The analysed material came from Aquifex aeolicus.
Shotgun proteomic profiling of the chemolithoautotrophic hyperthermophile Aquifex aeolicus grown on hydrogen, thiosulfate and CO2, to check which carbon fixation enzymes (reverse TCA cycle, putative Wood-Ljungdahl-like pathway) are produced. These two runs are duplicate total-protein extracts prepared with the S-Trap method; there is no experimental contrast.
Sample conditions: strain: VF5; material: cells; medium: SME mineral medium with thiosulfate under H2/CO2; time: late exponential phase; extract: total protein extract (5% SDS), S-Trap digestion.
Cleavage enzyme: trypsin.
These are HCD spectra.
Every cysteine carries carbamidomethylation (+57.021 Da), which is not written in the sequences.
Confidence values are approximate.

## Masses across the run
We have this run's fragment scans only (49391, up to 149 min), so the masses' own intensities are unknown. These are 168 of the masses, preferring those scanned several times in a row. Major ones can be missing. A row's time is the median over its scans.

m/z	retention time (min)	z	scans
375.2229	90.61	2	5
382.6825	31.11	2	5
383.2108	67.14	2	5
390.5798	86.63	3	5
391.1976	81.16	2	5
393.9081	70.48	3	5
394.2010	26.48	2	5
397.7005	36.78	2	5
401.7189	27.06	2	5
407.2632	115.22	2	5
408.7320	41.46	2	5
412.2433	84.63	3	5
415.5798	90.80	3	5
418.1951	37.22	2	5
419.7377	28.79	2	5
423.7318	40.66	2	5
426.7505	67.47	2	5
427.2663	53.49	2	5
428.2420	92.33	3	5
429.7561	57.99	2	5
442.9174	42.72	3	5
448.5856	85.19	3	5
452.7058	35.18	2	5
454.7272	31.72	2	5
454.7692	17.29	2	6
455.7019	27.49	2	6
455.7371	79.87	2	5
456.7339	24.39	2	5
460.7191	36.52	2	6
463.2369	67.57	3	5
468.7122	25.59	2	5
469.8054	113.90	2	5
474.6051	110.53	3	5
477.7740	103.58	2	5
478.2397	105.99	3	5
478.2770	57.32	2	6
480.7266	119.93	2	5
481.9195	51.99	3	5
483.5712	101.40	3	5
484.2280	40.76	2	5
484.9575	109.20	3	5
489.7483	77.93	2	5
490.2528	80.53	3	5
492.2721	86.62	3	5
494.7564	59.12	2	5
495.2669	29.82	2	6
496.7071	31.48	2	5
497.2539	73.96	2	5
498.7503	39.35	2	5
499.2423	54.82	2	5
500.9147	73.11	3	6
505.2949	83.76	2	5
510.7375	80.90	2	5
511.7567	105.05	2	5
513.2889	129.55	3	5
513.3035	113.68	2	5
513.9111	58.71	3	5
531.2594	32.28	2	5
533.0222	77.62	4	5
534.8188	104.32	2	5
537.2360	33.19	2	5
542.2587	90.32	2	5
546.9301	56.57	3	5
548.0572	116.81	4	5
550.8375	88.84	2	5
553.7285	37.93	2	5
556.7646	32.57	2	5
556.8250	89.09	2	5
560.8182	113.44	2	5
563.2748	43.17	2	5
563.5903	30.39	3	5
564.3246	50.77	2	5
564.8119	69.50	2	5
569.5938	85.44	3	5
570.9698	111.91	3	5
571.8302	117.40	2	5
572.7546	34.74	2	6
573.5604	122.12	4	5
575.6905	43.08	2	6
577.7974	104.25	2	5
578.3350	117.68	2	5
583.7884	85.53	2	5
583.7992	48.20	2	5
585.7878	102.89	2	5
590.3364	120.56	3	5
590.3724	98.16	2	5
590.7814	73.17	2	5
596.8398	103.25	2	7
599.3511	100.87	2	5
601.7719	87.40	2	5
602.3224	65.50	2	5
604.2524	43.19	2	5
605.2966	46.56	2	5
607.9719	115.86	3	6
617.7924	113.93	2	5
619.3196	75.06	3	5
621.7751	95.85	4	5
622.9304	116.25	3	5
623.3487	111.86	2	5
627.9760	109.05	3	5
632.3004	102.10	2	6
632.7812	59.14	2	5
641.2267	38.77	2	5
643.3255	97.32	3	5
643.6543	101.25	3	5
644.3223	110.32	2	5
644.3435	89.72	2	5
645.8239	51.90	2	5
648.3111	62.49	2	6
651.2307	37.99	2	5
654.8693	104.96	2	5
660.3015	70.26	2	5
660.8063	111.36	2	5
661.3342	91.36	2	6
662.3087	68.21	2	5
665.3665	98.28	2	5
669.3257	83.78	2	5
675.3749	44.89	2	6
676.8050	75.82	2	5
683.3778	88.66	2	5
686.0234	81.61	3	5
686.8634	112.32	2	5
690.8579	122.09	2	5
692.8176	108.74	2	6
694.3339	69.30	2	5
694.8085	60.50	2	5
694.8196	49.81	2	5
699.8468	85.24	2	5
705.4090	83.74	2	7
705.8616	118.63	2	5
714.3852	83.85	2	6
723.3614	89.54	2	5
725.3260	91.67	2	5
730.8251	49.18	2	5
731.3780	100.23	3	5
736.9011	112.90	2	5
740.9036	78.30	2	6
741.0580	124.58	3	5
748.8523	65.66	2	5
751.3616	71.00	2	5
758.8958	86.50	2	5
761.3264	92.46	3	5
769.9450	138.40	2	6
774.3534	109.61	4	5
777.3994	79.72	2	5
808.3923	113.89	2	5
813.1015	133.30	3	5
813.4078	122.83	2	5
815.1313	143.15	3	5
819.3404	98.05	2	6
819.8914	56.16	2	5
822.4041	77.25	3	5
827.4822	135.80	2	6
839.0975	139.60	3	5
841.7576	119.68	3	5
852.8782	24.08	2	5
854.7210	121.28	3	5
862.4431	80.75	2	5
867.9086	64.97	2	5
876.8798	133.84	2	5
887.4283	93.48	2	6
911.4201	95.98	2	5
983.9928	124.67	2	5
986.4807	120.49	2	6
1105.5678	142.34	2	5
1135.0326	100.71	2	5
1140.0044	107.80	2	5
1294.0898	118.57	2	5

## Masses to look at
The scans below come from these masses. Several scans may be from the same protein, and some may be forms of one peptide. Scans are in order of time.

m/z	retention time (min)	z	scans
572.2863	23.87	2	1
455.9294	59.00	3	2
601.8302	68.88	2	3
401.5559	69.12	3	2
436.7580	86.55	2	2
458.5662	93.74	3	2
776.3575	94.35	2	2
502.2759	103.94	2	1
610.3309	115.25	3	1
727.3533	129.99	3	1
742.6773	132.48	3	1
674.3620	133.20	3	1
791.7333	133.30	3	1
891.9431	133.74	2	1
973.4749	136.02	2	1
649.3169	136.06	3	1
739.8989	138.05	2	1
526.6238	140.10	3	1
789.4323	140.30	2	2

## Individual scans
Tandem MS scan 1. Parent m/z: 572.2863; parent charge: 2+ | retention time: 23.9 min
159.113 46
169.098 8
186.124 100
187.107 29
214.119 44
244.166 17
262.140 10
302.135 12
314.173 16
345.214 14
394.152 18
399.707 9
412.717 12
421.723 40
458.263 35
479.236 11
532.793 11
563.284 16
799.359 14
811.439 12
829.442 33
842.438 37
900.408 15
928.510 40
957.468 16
Hits: {"SVDPERDTPK": 0.75, "something else": 0.25}
Source protein: Thioredoxin domain-containing protein (aq_988, O67113), if the peptide is right
Ion assignments: 159.113 (a2) | 169.098 (b2-H2O) | 187.107 (b2) | 244.166 (y2) | 302.135 (b3) | 345.214 (y3) | 412.717 (y7-H2O^2) | 421.723 (y7^2) | 479.236 (y8^2) | 563.284 (prec-H2O^2) | 799.359 (b7) | 842.438 (y7) | 900.408 (b8) | 957.468 (y8)

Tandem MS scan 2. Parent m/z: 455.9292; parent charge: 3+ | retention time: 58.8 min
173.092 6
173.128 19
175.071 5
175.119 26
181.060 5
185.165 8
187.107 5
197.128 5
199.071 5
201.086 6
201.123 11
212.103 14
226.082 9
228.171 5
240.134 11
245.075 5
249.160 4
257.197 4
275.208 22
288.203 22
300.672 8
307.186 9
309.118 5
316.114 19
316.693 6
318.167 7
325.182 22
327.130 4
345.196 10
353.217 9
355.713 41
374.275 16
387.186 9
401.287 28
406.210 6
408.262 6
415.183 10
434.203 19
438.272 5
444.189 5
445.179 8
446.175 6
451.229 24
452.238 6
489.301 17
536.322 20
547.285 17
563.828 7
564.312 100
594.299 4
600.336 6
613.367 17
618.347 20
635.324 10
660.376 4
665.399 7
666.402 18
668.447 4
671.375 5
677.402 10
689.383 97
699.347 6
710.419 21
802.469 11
Hits: {"[Gln->pyro-Glu]-QKPNLIAEDVKK": 0.99}
Source protein: Thioredoxin domain-containing protein (aq_988, O67113)
Ion assignments: 173.092 (AE-CO internal) | 201.086 (AE internal) | 212.103 (PN internal) | 228.171 (VK internal) | 240.134 (b2) | 245.075 (ED internal) | 257.197 (y2-H2O) | 275.208 (y2) | 300.672 (y5-H2O^2) | 316.114 (AED internal) | 345.196 (y6^2) | 374.275 (y3) | 415.183 (AEDV internal) | 434.203 (b4-NH3) | 438.272 (PNLI internal) | 451.229 (b4) | 489.301 (y4) | 536.322 (a5) | 547.285 (b5-NH3) | 563.828 (y10^2) | 564.312 (b5) | 600.336 (y5-H2O) | 618.347 (y5) | 660.376 (b6-NH3) | 671.375 (y6-H2O) | 677.402 (b6) | 689.383 (y6) | 802.469 (y7)

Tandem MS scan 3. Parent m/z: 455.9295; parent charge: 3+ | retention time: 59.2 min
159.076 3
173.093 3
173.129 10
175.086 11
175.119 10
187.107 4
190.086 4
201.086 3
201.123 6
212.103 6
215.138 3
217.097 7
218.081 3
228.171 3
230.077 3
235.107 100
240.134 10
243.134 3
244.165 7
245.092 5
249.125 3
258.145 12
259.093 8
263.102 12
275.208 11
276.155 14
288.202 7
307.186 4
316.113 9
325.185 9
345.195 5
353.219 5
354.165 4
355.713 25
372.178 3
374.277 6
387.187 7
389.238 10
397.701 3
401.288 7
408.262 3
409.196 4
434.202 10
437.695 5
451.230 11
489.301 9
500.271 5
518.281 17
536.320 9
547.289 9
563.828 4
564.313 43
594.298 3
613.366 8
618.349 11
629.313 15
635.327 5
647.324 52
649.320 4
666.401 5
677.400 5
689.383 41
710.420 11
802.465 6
The same precursor as scan 2 and at about the same time. The peaks in common include that scan's y2, y3, y4, y5, y6, y6^2, y7 and y10^2.
Hits: {"[Gln->pyro-Glu]-QKPNLIAEDVKK": 0.99}
Source protein: Thioredoxin domain-containing protein (aq_988, O67113)
Ion assignments: 240.134 (b2) | 275.208 (y2) | 316.113 (AED internal) | 325.185 (PNL internal) | 345.195 (y6^2) | 374.277 (y3) | 434.202 (b4-NH3) | 451.230 (b4) | 489.301 (y4) | 536.320 (a5) | 547.289 (b5-NH3) | 563.828 (y10^2) | 564.313 (b5) | 618.349 (y5) | 677.400 (b6) | 689.383 (y6) | 802.465 (y7)

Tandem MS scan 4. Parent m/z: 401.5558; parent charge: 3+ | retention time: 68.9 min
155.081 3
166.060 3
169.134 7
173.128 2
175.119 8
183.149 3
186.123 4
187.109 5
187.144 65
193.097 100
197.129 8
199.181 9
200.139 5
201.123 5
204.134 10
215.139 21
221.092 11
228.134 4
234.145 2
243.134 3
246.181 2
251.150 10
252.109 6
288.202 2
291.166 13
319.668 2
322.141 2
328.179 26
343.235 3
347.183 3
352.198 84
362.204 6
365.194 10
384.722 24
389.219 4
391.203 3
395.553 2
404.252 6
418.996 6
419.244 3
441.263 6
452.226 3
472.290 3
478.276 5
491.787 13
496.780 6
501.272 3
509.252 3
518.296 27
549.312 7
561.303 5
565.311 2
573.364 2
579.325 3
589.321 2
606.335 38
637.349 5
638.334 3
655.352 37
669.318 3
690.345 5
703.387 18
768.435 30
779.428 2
Hits: {"GYTIIHNLSGK": 0.99}
Source protein: Nitrogen regulatory protein P-II (aq_862, O67025)
Ion assignments: 173.128 (LS-CO internal) | 186.123 (y2-H2O) | 187.109 (y2-NH3) | 187.144 (TI-CO internal) | 193.097 (a2) | 197.129 (TI-H2O internal) | 200.139 (NL-CO internal) | 201.123 (LS internal) | 204.134 (y2) | 215.139 (TI internal) | 221.092 (b2) | 228.134 (NL internal) | 251.150 (IH internal) | 252.109 (HN internal) | 291.166 (y3) | 319.668 (y6-NH3^2) | 322.141 (b3) | 328.179 (y6^2) | 365.194 (IHN internal) | 384.722 (y7^2) | 391.203 (b7-H2O^2) | 395.553 (prec-H2O^3) | 404.252 (y4) | 441.263 (y8^2) | 452.226 (HNLS internal) | 478.276 (IIHN internal) | 491.787 (y9^2) | 518.296 (y5) | 655.352 (y6) | 768.435 (y7)

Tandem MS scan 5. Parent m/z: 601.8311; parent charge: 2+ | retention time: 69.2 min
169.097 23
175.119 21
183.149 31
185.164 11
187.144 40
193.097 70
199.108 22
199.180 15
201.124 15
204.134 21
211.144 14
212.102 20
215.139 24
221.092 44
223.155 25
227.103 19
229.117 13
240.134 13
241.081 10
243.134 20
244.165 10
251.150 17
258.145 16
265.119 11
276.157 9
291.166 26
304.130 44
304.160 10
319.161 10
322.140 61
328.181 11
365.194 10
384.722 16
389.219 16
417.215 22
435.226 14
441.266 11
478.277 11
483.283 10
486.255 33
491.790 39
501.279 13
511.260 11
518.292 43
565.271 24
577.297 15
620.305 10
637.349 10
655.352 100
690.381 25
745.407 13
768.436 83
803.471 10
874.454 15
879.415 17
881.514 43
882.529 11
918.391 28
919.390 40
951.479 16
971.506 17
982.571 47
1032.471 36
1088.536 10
The same neutral mass as scan 4, in a different charge state and at about the same time. The peaks in common include that scan's y3, y5, y6, y6^2, y7, y7^2, y8^2 and y9^2.
Hits: {"GYTIIHNLSGK": 0.99}
Source protein: Nitrogen regulatory protein P-II (aq_862, O67025)
Ion assignments: 187.144 (TI-CO internal) | 193.097 (a2) | 201.124 (LS internal) | 204.134 (y2) | 215.139 (TI internal) | 221.092 (b2) | 223.155 (IH-CO internal) | 240.134 (LSG-H2O internal) | 251.150 (IH internal) | 258.145 (LSG internal) | 265.119 (YT internal) | 291.166 (y3) | 304.130 (b3-H2O) | 322.140 (b3) | 328.181 (y6^2) | 365.194 (IHN internal) | 384.722 (y7^2) | 417.215 (b4-H2O) | 435.226 (b4) | 441.266 (y8^2) | 478.277 (IIHN internal) | 491.790 (y9^2) | 518.292 (y5) | 655.352 (y6) | 768.436 (y7) | 881.514 (y8) | 982.571 (y9)

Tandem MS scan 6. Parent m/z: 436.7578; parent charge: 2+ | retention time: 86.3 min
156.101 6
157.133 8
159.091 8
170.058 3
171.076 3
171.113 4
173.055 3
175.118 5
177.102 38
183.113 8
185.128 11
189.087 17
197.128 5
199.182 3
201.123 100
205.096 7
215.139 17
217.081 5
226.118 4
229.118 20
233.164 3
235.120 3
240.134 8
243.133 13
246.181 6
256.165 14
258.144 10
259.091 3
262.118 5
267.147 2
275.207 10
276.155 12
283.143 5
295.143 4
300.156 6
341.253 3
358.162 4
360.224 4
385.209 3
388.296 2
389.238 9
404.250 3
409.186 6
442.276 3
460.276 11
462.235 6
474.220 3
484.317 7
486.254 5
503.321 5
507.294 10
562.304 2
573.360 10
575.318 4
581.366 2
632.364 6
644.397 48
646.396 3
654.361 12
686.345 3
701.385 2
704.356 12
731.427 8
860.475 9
Hits: {"DIALALEK": 0.99}
Source protein: Phosphoglycolate phosphatase (gph, O67359)
Ion assignments: 201.123 (a2) | 229.118 (b2) | 256.165 (ALA internal) | 258.144 (y2-H2O) | 276.155 (y2) | 300.156 (b3) | 389.238 (y3) | 460.276 (y4) | 573.360 (y5) | 644.397 (y6)
Apparently also in the isolation window: GFLEEVEVEKK (3+), giving 205.096 (b2) | 275.207 (y2) | 404.250 (y3) | 503.321 (y4) | 632.364 (y5) | 731.427 (y6) | 860.475 (y7)

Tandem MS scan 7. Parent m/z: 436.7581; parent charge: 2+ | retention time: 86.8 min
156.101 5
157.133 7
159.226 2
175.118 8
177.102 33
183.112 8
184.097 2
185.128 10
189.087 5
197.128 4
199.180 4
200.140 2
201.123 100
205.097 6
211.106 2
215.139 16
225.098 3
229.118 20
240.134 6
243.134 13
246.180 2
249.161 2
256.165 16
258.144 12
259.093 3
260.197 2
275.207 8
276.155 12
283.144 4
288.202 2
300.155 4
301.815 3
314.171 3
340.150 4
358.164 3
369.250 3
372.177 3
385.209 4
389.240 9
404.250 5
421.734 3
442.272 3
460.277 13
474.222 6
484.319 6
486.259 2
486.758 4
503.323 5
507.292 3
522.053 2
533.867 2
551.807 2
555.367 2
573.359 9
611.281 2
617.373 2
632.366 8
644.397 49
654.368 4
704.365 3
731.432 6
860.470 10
The same precursor as scan 6. Recurring here: that scan's b2, b3, y2, y3, y4, y5 and y6.
Hits: {"DIALALEK": 0.99}
Source protein: Phosphoglycolate phosphatase (gph, O67359)
Ion assignments: 157.133 (IA-CO internal) | 185.128 (IA internal) | 201.123 (a2) | 211.106 (b2-H2O) | 215.139 (LE-CO internal) | 229.118 (b2) | 243.134 (LE internal) | 256.165 (ALA internal) | 258.144 (y2-H2O) | 276.155 (y2) | 300.155 (b3) | 314.171 (ALE internal) | 369.250 (IALA internal) | 389.240 (y3) | 460.277 (y4) | 573.359 (y5) | 644.397 (y6)
Apparently also in the isolation window: GFLEEVEVEKK (3+), giving 205.097 (b2) | 275.207 (y2) | 404.250 (y3) | 632.366 (y5) | 731.432 (y6) | 860.470 (y7)

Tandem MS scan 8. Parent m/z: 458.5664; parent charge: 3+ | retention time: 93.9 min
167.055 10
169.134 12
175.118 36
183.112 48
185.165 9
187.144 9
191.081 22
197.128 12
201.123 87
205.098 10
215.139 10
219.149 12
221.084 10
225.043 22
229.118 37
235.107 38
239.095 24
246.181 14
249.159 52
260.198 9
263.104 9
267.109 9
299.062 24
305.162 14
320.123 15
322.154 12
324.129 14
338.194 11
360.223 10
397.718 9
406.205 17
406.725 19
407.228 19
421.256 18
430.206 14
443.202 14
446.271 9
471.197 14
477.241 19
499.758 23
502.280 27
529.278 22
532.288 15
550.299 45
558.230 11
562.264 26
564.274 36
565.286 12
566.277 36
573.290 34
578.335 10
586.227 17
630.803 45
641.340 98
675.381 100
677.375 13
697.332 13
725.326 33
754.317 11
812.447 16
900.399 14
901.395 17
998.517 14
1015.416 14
Hits: {"FREEYVEVFR": 0.90}
Source protein: Phosphoglycolate phosphatase (gph, O67359)
Ion assignments: 175.118 (y1) | 305.162 (y2-NH3) | 397.718 (y6-H2O^2) | 421.256 (y3) | 532.288 (y4-H2O) | 550.299 (y4) | 562.264 (b4) | 697.332 (a5) | 725.326 (b5)

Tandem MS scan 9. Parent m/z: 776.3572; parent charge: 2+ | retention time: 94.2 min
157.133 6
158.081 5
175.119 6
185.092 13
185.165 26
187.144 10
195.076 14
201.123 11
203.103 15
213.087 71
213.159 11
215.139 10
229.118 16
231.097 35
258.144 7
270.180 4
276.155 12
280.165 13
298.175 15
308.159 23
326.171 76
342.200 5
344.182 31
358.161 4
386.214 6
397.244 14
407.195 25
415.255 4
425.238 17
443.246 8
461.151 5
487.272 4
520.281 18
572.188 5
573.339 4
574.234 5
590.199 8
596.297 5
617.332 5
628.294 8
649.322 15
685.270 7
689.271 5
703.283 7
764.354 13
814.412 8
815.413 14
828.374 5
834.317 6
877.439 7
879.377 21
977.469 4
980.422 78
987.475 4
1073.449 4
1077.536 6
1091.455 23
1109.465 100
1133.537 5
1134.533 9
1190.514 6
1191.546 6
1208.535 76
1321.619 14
Hits: not identified

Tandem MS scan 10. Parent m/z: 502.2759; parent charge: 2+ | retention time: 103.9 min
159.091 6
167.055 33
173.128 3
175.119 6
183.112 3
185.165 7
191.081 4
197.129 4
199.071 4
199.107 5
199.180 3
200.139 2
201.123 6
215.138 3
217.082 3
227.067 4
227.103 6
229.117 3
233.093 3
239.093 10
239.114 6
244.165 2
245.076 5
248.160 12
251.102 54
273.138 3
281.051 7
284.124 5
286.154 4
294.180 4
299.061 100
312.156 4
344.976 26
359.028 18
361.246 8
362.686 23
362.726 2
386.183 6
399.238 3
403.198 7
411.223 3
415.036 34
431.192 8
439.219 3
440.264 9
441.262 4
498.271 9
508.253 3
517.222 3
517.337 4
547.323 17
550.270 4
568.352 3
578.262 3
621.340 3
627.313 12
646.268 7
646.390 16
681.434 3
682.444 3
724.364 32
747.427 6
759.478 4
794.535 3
Hits: {"EDIVWLTK": 0.90}
Source protein: Formate dehydrogenase gamma subunit (fdoI, O67148)
Ion assignments: 159.091 (immonium W) | 217.082 (a2) | 227.067 (b2-H2O) | 245.076 (b2) | 248.160 (y2) | 361.246 (y3) | 439.219 (b4-H2O) | 547.323 (y4) | 646.390 (y5) | 759.478 (y6)

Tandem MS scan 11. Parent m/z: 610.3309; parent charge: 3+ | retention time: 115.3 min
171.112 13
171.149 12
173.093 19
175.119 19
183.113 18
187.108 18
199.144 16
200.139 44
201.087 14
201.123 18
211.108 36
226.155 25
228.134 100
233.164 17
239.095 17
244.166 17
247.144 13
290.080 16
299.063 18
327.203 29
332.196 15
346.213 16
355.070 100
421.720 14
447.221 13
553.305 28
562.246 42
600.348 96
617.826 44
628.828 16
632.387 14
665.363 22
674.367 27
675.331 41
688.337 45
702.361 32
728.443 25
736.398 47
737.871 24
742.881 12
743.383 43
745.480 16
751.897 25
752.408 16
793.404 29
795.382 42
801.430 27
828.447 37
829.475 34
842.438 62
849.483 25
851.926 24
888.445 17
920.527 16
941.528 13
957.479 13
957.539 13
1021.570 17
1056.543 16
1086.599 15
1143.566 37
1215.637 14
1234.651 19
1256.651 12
Hits: {"VQVVFISVDPERDTPK": 0.99}
Source protein: Thioredoxin domain-containing protein (aq_988, O67113)
Ion assignments: 200.139 (a2) | 211.108 (b2-NH3) | 228.134 (b2) | 244.166 (y2) | 327.203 (b3) | 346.213 (VVF internal) | 421.720 (y7^2) | 628.828 (y11^2) | 702.361 (y12^2) | 743.383 (y13-NH3^2) | 751.897 (y13^2) | 801.430 (y14^2) | 842.438 (y7) | 1143.566 (y10) | 1256.651 (y11)
Apparently also in the isolation window: KPHVGILSTGDEILDVCEEQTKPSQIR (5+), giving 175.119 (y1) | 226.155 (b2) | 600.348 (y5) | 632.387 (b6) | 728.443 (y6) | 1215.637 (y10) | 1234.651 (b12)

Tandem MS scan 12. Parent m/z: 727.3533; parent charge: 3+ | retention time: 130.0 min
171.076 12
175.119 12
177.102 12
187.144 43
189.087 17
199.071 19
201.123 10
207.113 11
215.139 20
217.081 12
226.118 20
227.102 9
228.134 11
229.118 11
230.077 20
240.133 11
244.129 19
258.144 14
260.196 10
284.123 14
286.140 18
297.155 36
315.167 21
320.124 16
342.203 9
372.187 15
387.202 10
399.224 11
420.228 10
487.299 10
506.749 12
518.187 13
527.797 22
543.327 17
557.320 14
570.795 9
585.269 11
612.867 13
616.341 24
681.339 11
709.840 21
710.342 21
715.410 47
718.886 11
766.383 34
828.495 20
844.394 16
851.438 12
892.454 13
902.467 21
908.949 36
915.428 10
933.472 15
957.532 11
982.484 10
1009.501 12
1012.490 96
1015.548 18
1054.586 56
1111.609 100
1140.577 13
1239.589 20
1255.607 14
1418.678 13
Hits: {"ESFN[Deamidated]GILYDKPAYNFCLK": 0.90}
Source protein: Thioredoxin domain-containing protein (aq_988, O67113)
Ion assignments: 189.087 (a2) | 199.071 (b2-H2O) | 217.081 (b2) | 260.196 (y2) | 286.140 (N[Deamidated]GI internal) | 320.124 (FN[Deamidated]G internal) | 399.224 (N[Deamidated]GIL internal) | 420.228 (y3) | 506.749 (y8^2) | 518.187 (b5-H2O) | 570.795 (y9^2) | 681.339 (y5) | 709.840 (y11^2) | 710.342 (y11^2 13C) | 766.383 (y12^2) | 844.394 (y6) | 851.438 (y14^2) | 908.949 (y15^2) | 915.428 (y7) | 982.484 (y16^2) | 1012.490 (y8) | 1140.577 (y9) | 1255.607 (y10) | 1418.678 (y11)

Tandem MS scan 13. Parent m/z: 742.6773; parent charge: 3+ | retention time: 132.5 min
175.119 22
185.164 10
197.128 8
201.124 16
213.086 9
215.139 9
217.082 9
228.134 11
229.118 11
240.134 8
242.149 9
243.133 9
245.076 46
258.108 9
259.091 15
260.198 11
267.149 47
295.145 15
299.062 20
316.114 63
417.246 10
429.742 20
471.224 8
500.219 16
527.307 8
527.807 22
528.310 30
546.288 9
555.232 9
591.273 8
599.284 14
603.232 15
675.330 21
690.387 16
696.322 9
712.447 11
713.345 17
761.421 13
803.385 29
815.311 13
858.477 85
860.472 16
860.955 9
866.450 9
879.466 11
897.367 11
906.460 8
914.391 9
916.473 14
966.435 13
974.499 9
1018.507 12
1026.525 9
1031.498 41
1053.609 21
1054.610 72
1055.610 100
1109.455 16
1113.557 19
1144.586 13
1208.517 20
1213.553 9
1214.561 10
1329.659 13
Hits: {"FFGFTHCPDVCPAAMEVLK": 0.90}
Source protein: Thioredoxin domain-containing protein (aq_988, O67113)
Ion assignments: 240.134 (PAA internal) | 260.198 (y2) | 267.149 (a2) | 295.145 (b2) | 429.742 (y8^2) | 500.219 (PAAME internal) | 555.232 (b9^2) | 599.284 (PAAMEV internal) | 690.387 (y6) | 761.421 (y7) | 858.477 (y8) | 897.367 (b7) | 966.435 (y17^2) | 1018.507 (y9) | 1109.455 (b9) | 1208.517 (b10) | 1329.659 (y12)

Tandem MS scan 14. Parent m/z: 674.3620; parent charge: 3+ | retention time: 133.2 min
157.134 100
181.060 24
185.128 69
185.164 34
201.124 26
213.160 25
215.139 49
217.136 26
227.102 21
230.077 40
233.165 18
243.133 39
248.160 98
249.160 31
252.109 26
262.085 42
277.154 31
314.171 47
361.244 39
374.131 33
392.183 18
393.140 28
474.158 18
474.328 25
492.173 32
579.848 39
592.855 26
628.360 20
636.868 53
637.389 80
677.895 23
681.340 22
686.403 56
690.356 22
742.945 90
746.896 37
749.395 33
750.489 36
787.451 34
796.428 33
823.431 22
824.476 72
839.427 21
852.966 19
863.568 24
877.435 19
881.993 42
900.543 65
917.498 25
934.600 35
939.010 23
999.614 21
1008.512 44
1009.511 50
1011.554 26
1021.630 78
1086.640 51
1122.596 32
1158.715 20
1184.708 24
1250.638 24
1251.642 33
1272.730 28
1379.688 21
Hits: {"GSNDYLVNHSALIYLITK": 0.99}
Source protein: Thioredoxin domain-containing protein (aq_988, O67113)
Ion assignments: 248.160 (y2) | 361.244 (y3) | 374.131 (b4) | 392.183 (DYL internal) | 393.140 (NDY internal) | 474.328 (y4) | 579.848 (y10^2) | 628.360 (y11-NH3^2) | 636.868 (y11^2) | 637.389 (y5) | 677.895 (y12-NH3^2) | 686.403 (y12^2) | 742.945 (y13^2) | 824.476 (y14^2) | 863.568 (y7) | 881.993 (y15^2) | 934.600 (y8) | 939.010 (y16^2) | 1021.630 (y9) | 1272.730 (y11)

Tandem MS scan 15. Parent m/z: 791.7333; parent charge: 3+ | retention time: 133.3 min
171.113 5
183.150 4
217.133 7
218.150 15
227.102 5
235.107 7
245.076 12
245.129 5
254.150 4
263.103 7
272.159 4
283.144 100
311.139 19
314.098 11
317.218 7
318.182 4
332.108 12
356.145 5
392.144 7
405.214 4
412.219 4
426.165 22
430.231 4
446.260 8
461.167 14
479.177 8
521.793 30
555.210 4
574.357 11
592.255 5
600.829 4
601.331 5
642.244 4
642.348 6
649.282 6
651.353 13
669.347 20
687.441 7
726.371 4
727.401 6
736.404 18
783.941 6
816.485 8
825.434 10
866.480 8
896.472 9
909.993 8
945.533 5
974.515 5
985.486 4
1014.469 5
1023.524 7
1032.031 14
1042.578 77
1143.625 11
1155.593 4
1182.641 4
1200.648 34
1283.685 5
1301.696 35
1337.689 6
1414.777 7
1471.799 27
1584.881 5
Hits: {"YFDESFLGLTGTPEEIKEVAK": 0.99}
Source protein: Thioredoxin domain-containing protein (aq_988, O67113)
Ion assignments: 171.113 (LG internal) | 218.150 (y2) | 227.102 (PE internal) | 235.107 (SF internal) | 245.076 (DE internal) | 254.150 (GLT-H2O internal) | 263.103 (FD internal) | 272.159 (GLT internal) | 283.144 (a2) | 311.139 (b2) | 314.098 (DES-H2O internal) | 317.218 (y3) | 318.182 (FLG internal) | 332.108 (DES internal) | 356.145 (PEE internal) | 392.144 (FDE internal) | 405.214 (SFLG internal) | 426.165 (b3) | 446.260 (y4) | 479.177 (FDES internal) | 521.793 (y9^2) | 555.210 (b4) | 574.357 (y5) | 600.829 (y11^2) | 601.331 (y11^2 13C) | 642.244 (b5) | 642.348 (y12-H2O^2) | 651.353 (y12^2) | 687.441 (y6) | 726.371 (PEEIKE internal) | 727.401 (y14-H2O^2) | 736.404 (y14^2) | 783.941 (y15-H2O^2) | 816.485 (y7) | 866.480 (y16^2) | 909.993 (y17^2) | 945.533 (y8) | 974.515 (y18^2) | 1023.524 (y19-NH3^2) | 1032.031 (y19^2) | 1042.578 (y9) | 1143.625 (y10) | 1182.641 (y11-H2O) | 1200.648 (y11) | 1283.685 (y12-H2O) | 1301.696 (y12) | 1414.777 (y13) | 1471.799 (y14) | 1584.881 (y15)

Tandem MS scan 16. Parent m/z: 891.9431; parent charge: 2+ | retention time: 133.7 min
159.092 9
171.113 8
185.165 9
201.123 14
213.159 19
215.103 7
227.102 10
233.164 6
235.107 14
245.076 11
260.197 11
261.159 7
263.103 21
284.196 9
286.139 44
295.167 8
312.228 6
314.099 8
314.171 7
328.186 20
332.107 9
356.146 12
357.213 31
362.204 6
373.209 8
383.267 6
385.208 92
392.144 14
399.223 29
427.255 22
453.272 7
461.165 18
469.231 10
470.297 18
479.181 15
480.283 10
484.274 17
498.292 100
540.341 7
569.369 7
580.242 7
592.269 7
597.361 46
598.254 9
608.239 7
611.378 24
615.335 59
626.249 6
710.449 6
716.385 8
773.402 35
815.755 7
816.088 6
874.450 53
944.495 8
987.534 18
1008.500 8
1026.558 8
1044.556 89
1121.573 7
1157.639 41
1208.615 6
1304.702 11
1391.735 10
Hits: {"FDESFLGLTGTPEEIK": 0.99}
Source protein: Thioredoxin domain-containing protein (aq_988, O67113)
Ion assignments: 235.107 (a2) | 260.197 (y2) | 263.103 (b2) | 284.196 (LGL internal) | 314.099 (DES-H2O internal) | 332.107 (DES internal) | 356.146 (PEE internal) | 373.209 (LTGT internal) | 392.144 (b3) | 461.165 (b4-H2O) | 469.231 (PEEI internal) | 479.181 (b4) | 598.254 (a5) | 608.239 (b5-H2O) | 615.335 (y5) | 626.249 (b5) | 716.385 (y6) | 773.402 (y7) | 874.450 (y8) | 987.534 (y9) | 1044.556 (y10) | 1157.639 (y11) | 1304.702 (y12) | 1391.735 (y13)

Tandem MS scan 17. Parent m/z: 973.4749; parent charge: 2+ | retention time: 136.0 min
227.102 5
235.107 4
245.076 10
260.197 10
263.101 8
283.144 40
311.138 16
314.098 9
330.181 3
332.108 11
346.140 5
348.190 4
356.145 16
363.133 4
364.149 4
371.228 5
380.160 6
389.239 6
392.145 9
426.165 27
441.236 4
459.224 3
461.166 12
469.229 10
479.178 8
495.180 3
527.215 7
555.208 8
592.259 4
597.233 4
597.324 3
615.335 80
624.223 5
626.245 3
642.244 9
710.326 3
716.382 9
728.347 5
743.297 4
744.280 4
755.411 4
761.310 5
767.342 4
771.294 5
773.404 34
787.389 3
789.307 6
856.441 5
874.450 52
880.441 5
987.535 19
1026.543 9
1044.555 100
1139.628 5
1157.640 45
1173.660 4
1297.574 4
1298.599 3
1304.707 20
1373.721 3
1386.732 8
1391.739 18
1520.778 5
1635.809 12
Compared with scan 16, the neutral mass is about 163.06 Da heavier. The peaks in common include scan 16's y6, y7, y8, y9, y10, y11, y12 and y13. Shifted by that mass: that scan's b2 to 426.165 (b3 here), b3 to 555.208 (b4 here), b4 to 642.244 (b5 here), b5 to 789.307 (b6 here).
Hits: {"YFDESFLGLTGTPEEIK": 0.99}
Source protein: Thioredoxin domain-containing protein (aq_988, O67113)
Ion assignments: 227.102 (PE internal) | 235.107 (SF internal) | 245.076 (DE internal) | 260.197 (y2) | 263.101 (FD internal) | 283.144 (a2) | 311.138 (b2) | 314.098 (DES-H2O internal) | 330.181 (SFL-H2O internal) | 332.108 (DES internal) | 346.140 (ESF-H2O internal) | 348.190 (SFL internal) | 356.145 (PEE internal) | 364.149 (ESF internal) | 371.228 (y3-H2O) | 389.239 (y3) | 392.145 (FDE internal) | 426.165 (b3) | 469.229 (PEEI internal) | 479.178 (FDES internal) | 527.215 (a4) | 555.208 (b4) | 597.324 (y5-H2O) | 615.335 (y5) | 624.223 (b5-H2O) | 642.244 (b5) | 716.382 (y6) | 761.310 (a6) | 771.294 (b6-H2O) | 773.404 (y7) | 789.307 (b6) | 856.441 (y8-H2O) | 874.450 (y8) | 987.535 (y9) | 1026.543 (y10-H2O) | 1044.555 (y10) | 1139.628 (y11-H2O) | 1157.640 (y11) | 1304.707 (y12) | 1373.721 (y13-H2O) | 1391.739 (y13) | 1520.778 (y14) | 1635.809 (y15)

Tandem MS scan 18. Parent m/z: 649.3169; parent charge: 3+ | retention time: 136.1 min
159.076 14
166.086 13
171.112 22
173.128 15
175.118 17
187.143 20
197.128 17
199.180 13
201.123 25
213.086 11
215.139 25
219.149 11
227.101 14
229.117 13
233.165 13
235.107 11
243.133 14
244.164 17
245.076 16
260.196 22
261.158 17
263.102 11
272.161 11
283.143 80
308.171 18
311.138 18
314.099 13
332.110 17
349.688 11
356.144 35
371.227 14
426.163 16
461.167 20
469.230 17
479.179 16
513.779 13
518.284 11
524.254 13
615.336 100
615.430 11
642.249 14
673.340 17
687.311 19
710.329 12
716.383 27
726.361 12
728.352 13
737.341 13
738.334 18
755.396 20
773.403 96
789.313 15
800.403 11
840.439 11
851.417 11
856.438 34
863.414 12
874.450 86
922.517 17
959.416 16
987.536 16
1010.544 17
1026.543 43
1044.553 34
Same neutral mass as scan 17, in a different charge state and at about the same time. The peaks in common include scan 17's b6, y2, y5, y6, y7, y8, y9 and y10.
Hits: {"YFDESFLGLTGTPEEIK": 0.99}
Source protein: Thioredoxin domain-containing protein (aq_988, O67113)
Ion assignments: 159.076 (TG internal) | 171.112 (LG internal) | 187.143 (LT-CO internal) | 197.128 (LT-H2O internal) | 215.139 (LT internal) | 227.101 (PE internal) | 233.165 (FL-CO internal) | 235.107 (SF internal) | 243.133 (EI internal) | 245.076 (DE internal) | 260.196 (y2) | 261.158 (FL internal) | 263.102 (FD internal) | 272.161 (GLT internal) | 283.143 (a2) | 308.171 (y5^2) | 311.138 (b2) | 314.099 (DES-H2O internal) | 332.110 (DES internal) | 349.688 (y6-H2O^2) | 356.144 (PEE internal) | 371.227 (y3-H2O) | 426.163 (b3) | 469.230 (PEEI internal) | 479.179 (FDES internal) | 513.779 (y10-H2O^2) | 518.284 (y4) | 615.336 (y5) | 642.249 (b5) | 716.383 (y6) | 755.396 (y7-H2O) | 773.403 (y7) | 789.313 (b6) | 856.438 (y8-H2O) | 874.450 (y8) | 959.416 (b8) | 987.536 (y9) | 1026.543 (y10-H2O) | 1044.553 (y10)

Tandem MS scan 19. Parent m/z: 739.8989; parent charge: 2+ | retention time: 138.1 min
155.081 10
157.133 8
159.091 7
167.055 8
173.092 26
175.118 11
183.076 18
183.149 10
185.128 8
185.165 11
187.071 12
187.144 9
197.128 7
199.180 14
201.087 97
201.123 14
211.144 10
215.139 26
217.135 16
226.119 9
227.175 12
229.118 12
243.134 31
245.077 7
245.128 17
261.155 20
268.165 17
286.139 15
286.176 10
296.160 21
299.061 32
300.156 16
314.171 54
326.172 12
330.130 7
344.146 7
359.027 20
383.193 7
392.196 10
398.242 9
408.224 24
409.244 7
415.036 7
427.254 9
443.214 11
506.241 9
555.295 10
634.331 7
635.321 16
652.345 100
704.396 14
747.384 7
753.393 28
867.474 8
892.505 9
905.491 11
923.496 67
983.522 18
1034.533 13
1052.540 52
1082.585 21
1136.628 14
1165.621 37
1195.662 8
Hits: {"EAILEGLTPFFNK": 0.99}
Source protein: Nitrogen regulatory protein P-II (aq_862, O67025)
Ion assignments: 157.133 (AI-CO internal) | 173.092 (a2) | 183.076 (b2-H2O) | 185.128 (AI internal) | 187.071 (EG internal) | 187.144 (LT-CO internal) | 197.128 (LT-H2O internal) | 199.180 (IL-CO internal) | 201.087 (b2) | 215.139 (LT internal) | 217.135 (PF-CO internal) | 227.175 (IL internal) | 243.134 (LE internal) | 245.128 (PF internal) | 261.155 (y2) | 286.176 (a3) | 296.160 (b3-H2O) | 300.156 (LEG internal) | 314.171 (b3) | 392.196 (PFF internal) | 408.224 (y3) | 409.244 (b4-H2O) | 427.254 (b4) | 506.241 (PFFN internal) | 555.295 (y4) | 635.321 (y5-NH3) | 652.345 (y5) | 753.393 (y6) | 905.491 (y8-H2O) | 923.496 (y8) | 1034.533 (y9-H2O) | 1052.540 (y9) | 1165.621 (y10)

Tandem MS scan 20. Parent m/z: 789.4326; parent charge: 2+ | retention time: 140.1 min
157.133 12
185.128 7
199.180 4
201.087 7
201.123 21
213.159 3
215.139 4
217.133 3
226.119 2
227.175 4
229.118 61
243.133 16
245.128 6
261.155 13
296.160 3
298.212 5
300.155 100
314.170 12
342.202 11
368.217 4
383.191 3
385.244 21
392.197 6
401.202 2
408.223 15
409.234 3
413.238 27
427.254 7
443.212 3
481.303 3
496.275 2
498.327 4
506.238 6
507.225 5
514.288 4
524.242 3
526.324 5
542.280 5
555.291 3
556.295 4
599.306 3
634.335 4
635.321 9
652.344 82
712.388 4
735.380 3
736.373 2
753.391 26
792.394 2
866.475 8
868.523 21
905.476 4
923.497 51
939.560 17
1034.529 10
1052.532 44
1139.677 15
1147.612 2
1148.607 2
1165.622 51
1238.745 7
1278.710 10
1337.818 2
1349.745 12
Against scan 19, the neutral mass is about 99.07 Da heavier. Shared peaks include that scan's y2, y3, y4, y5, y6, y8, y9 and y10. Moved by the same mass: that scan's b2 to 300.155 (b3 here), b3 to 413.238 (b4 here), b4 to 526.324 (b5 here).
Hits: {"VEAILEGLTPFFNK": 0.99}
Source protein: Nitrogen regulatory protein P-II (aq_862, O67025)
Ion assignments: 157.133 (AI-CO internal) | 185.128 (AI internal) | 199.180 (IL-CO internal) | 201.087 (EA internal) | 201.123 (a2) | 215.139 (LT internal) | 217.133 (PF-CO internal) | 227.175 (IL internal) | 229.118 (b2) | 243.133 (LE internal) | 245.128 (PF internal) | 261.155 (y2) | 296.160 (EAI-H2O internal) | 298.212 (AIL internal) | 300.155 (b3) | 314.170 (EAI internal) | 385.244 (a4) | 392.197 (PFF internal) | 401.202 (EGLT internal) | 408.223 (y3) | 413.238 (b4) | 427.254 (EAIL internal) | 498.327 (a5) | 506.238 (PFFN internal) | 526.324 (b5) | 555.291 (y4) | 635.321 (y5-NH3) | 652.344 (y5) | 712.388 (b7) | 735.380 (y6-H2O) | 753.391 (y6) | 866.475 (y7) | 923.497 (y8) | 1034.529 (y9-H2O) | 1052.532 (y9) | 1147.612 (y10-H2O) | 1148.607 (y10-NH3) | 1165.622 (y10) | 1278.710 (y11) | 1349.745 (y12)

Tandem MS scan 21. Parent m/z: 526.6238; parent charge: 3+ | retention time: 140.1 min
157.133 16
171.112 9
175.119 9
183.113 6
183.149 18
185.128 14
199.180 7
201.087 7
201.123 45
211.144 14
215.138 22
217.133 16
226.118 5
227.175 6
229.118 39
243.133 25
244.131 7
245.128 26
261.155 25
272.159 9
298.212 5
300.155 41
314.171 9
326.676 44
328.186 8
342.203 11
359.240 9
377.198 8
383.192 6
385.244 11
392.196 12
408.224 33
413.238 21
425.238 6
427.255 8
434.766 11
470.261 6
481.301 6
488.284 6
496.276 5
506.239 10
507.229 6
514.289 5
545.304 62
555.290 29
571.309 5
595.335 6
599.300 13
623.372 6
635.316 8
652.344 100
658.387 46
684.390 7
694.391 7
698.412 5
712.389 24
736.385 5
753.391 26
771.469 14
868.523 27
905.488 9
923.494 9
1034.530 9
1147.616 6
Same neutral mass as scan 20, at another charge and at about the same time. The peaks in common include that scan's b4, b7, y2, y3, y4, y5, y6 and y8.
Hits: {"VEAILEGLTPFFNK": 0.99}
Source protein: Nitrogen regulatory protein P-II (aq_862, O67025)
Ion assignments: 157.133 (AI-CO internal) | 171.112 (GL internal) | 185.128 (AI internal) | 199.180 (IL-CO internal) | 201.087 (EA internal) | 201.123 (a2) | 215.138 (LT internal) | 217.133 (PF-CO internal) | 227.175 (IL internal) | 229.118 (b2) | 244.131 (y2-NH3) | 245.128 (PF internal) | 261.155 (y2) | 272.159 (a3) | 298.212 (AIL internal) | 300.155 (b3) | 314.171 (EAI internal) | 326.676 (y5^2) | 377.198 (y6^2) | 385.244 (a4) | 392.196 (PFF internal) | 408.224 (y3) | 413.238 (b4) | 427.255 (EAIL internal) | 506.239 (PFFN internal) | 555.290 (y4) | 635.316 (y5-NH3) | 652.344 (y5) | 684.390 (a7) | 712.389 (b7) | 753.391 (y6) | 905.488 (y8-H2O) | 923.494 (y8) | 1034.530 (y9-H2O) | 1147.616 (y10-H2O)
Apparently also in the isolation window: LEVVSIAPLIGEAIR (3+), giving 175.119 (y1) | 243.133 (b2) | 342.203 (b3) | 359.240 (y3) | 488.284 (y4) | 545.304 (y5) | 658.387 (y6) | 771.469 (y7) | 868.523 (y8)

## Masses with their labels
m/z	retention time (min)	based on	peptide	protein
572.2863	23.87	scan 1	SVDPERDTPK (uncertain)	Thioredoxin domain-containing protein (O67113), if the peptide is right
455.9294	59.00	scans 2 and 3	[Gln->pyro-Glu]-QKPNLIAEDVKK	Thioredoxin domain-containing protein (O67113)
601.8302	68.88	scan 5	GYTIIHNLSGK	Nitrogen regulatory protein P-II (O67025)
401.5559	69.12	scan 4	GYTIIHNLSGK	Nitrogen regulatory protein P-II (O67025)
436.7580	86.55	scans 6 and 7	DIALALEK	gph
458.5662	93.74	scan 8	FREEYVEVFR	gph
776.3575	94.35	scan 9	unknown	-
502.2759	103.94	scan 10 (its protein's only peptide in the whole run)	EDIVWLTK	fdoI (rests on one peptide)
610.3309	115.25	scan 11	VQVVFISVDPERDTPK	Thioredoxin domain-containing protein (O67113)
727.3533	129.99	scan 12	ESFN[Deamidated]GILYDKPAYNFCLK	Thioredoxin domain-containing protein (O67113)
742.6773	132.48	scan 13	FFGFTHCPDVCPAAMEVLK	Thioredoxin domain-containing protein (O67113)
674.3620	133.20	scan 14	GSNDYLVNHSALIYLITK	Thioredoxin domain-containing protein (O67113)
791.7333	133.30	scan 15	YFDESFLGLTGTPEEIKEVAK	Thioredoxin domain-containing protein (O67113)
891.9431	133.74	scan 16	FDESFLGLTGTPEEIK	Thioredoxin domain-containing protein (O67113)
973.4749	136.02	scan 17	YFDESFLGLTGTPEEIK	Thioredoxin domain-containing protein (O67113)
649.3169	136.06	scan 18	YFDESFLGLTGTPEEIK	Thioredoxin domain-containing protein (O67113)
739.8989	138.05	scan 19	EAILEGLTPFFNK	Nitrogen regulatory protein P-II (O67025)
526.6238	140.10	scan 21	VEAILEGLTPFFNK	Nitrogen regulatory protein P-II (O67025)
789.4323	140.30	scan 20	VEAILEGLTPFFNK	Nitrogen regulatory protein P-II (O67025)

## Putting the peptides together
- Scans 2, 3, 11, 12, 13, 14, 15, 16, 17 and 18: 8 peptides of Thioredoxin domain-containing protein (aq_988, O67113). These scans cover residues 23-40, 65-83, 97-112, 120-140, 153-170 and 183-194 of its 197 residues. Scan 1 may belong here too.
- Scans 4, 5, 19, 20 and 21: 3 peptides of Nitrogen regulatory protein P-II (aq_862, O67025). These scans cover residues 35-45 and 75-88 of its 109 residues.
- Scans 6, 7 and 8: 2 peptides of Phosphoglycolate phosphatase (gph, O67359). These scans cover residues 18-25 and 60-69 of its 213 residues.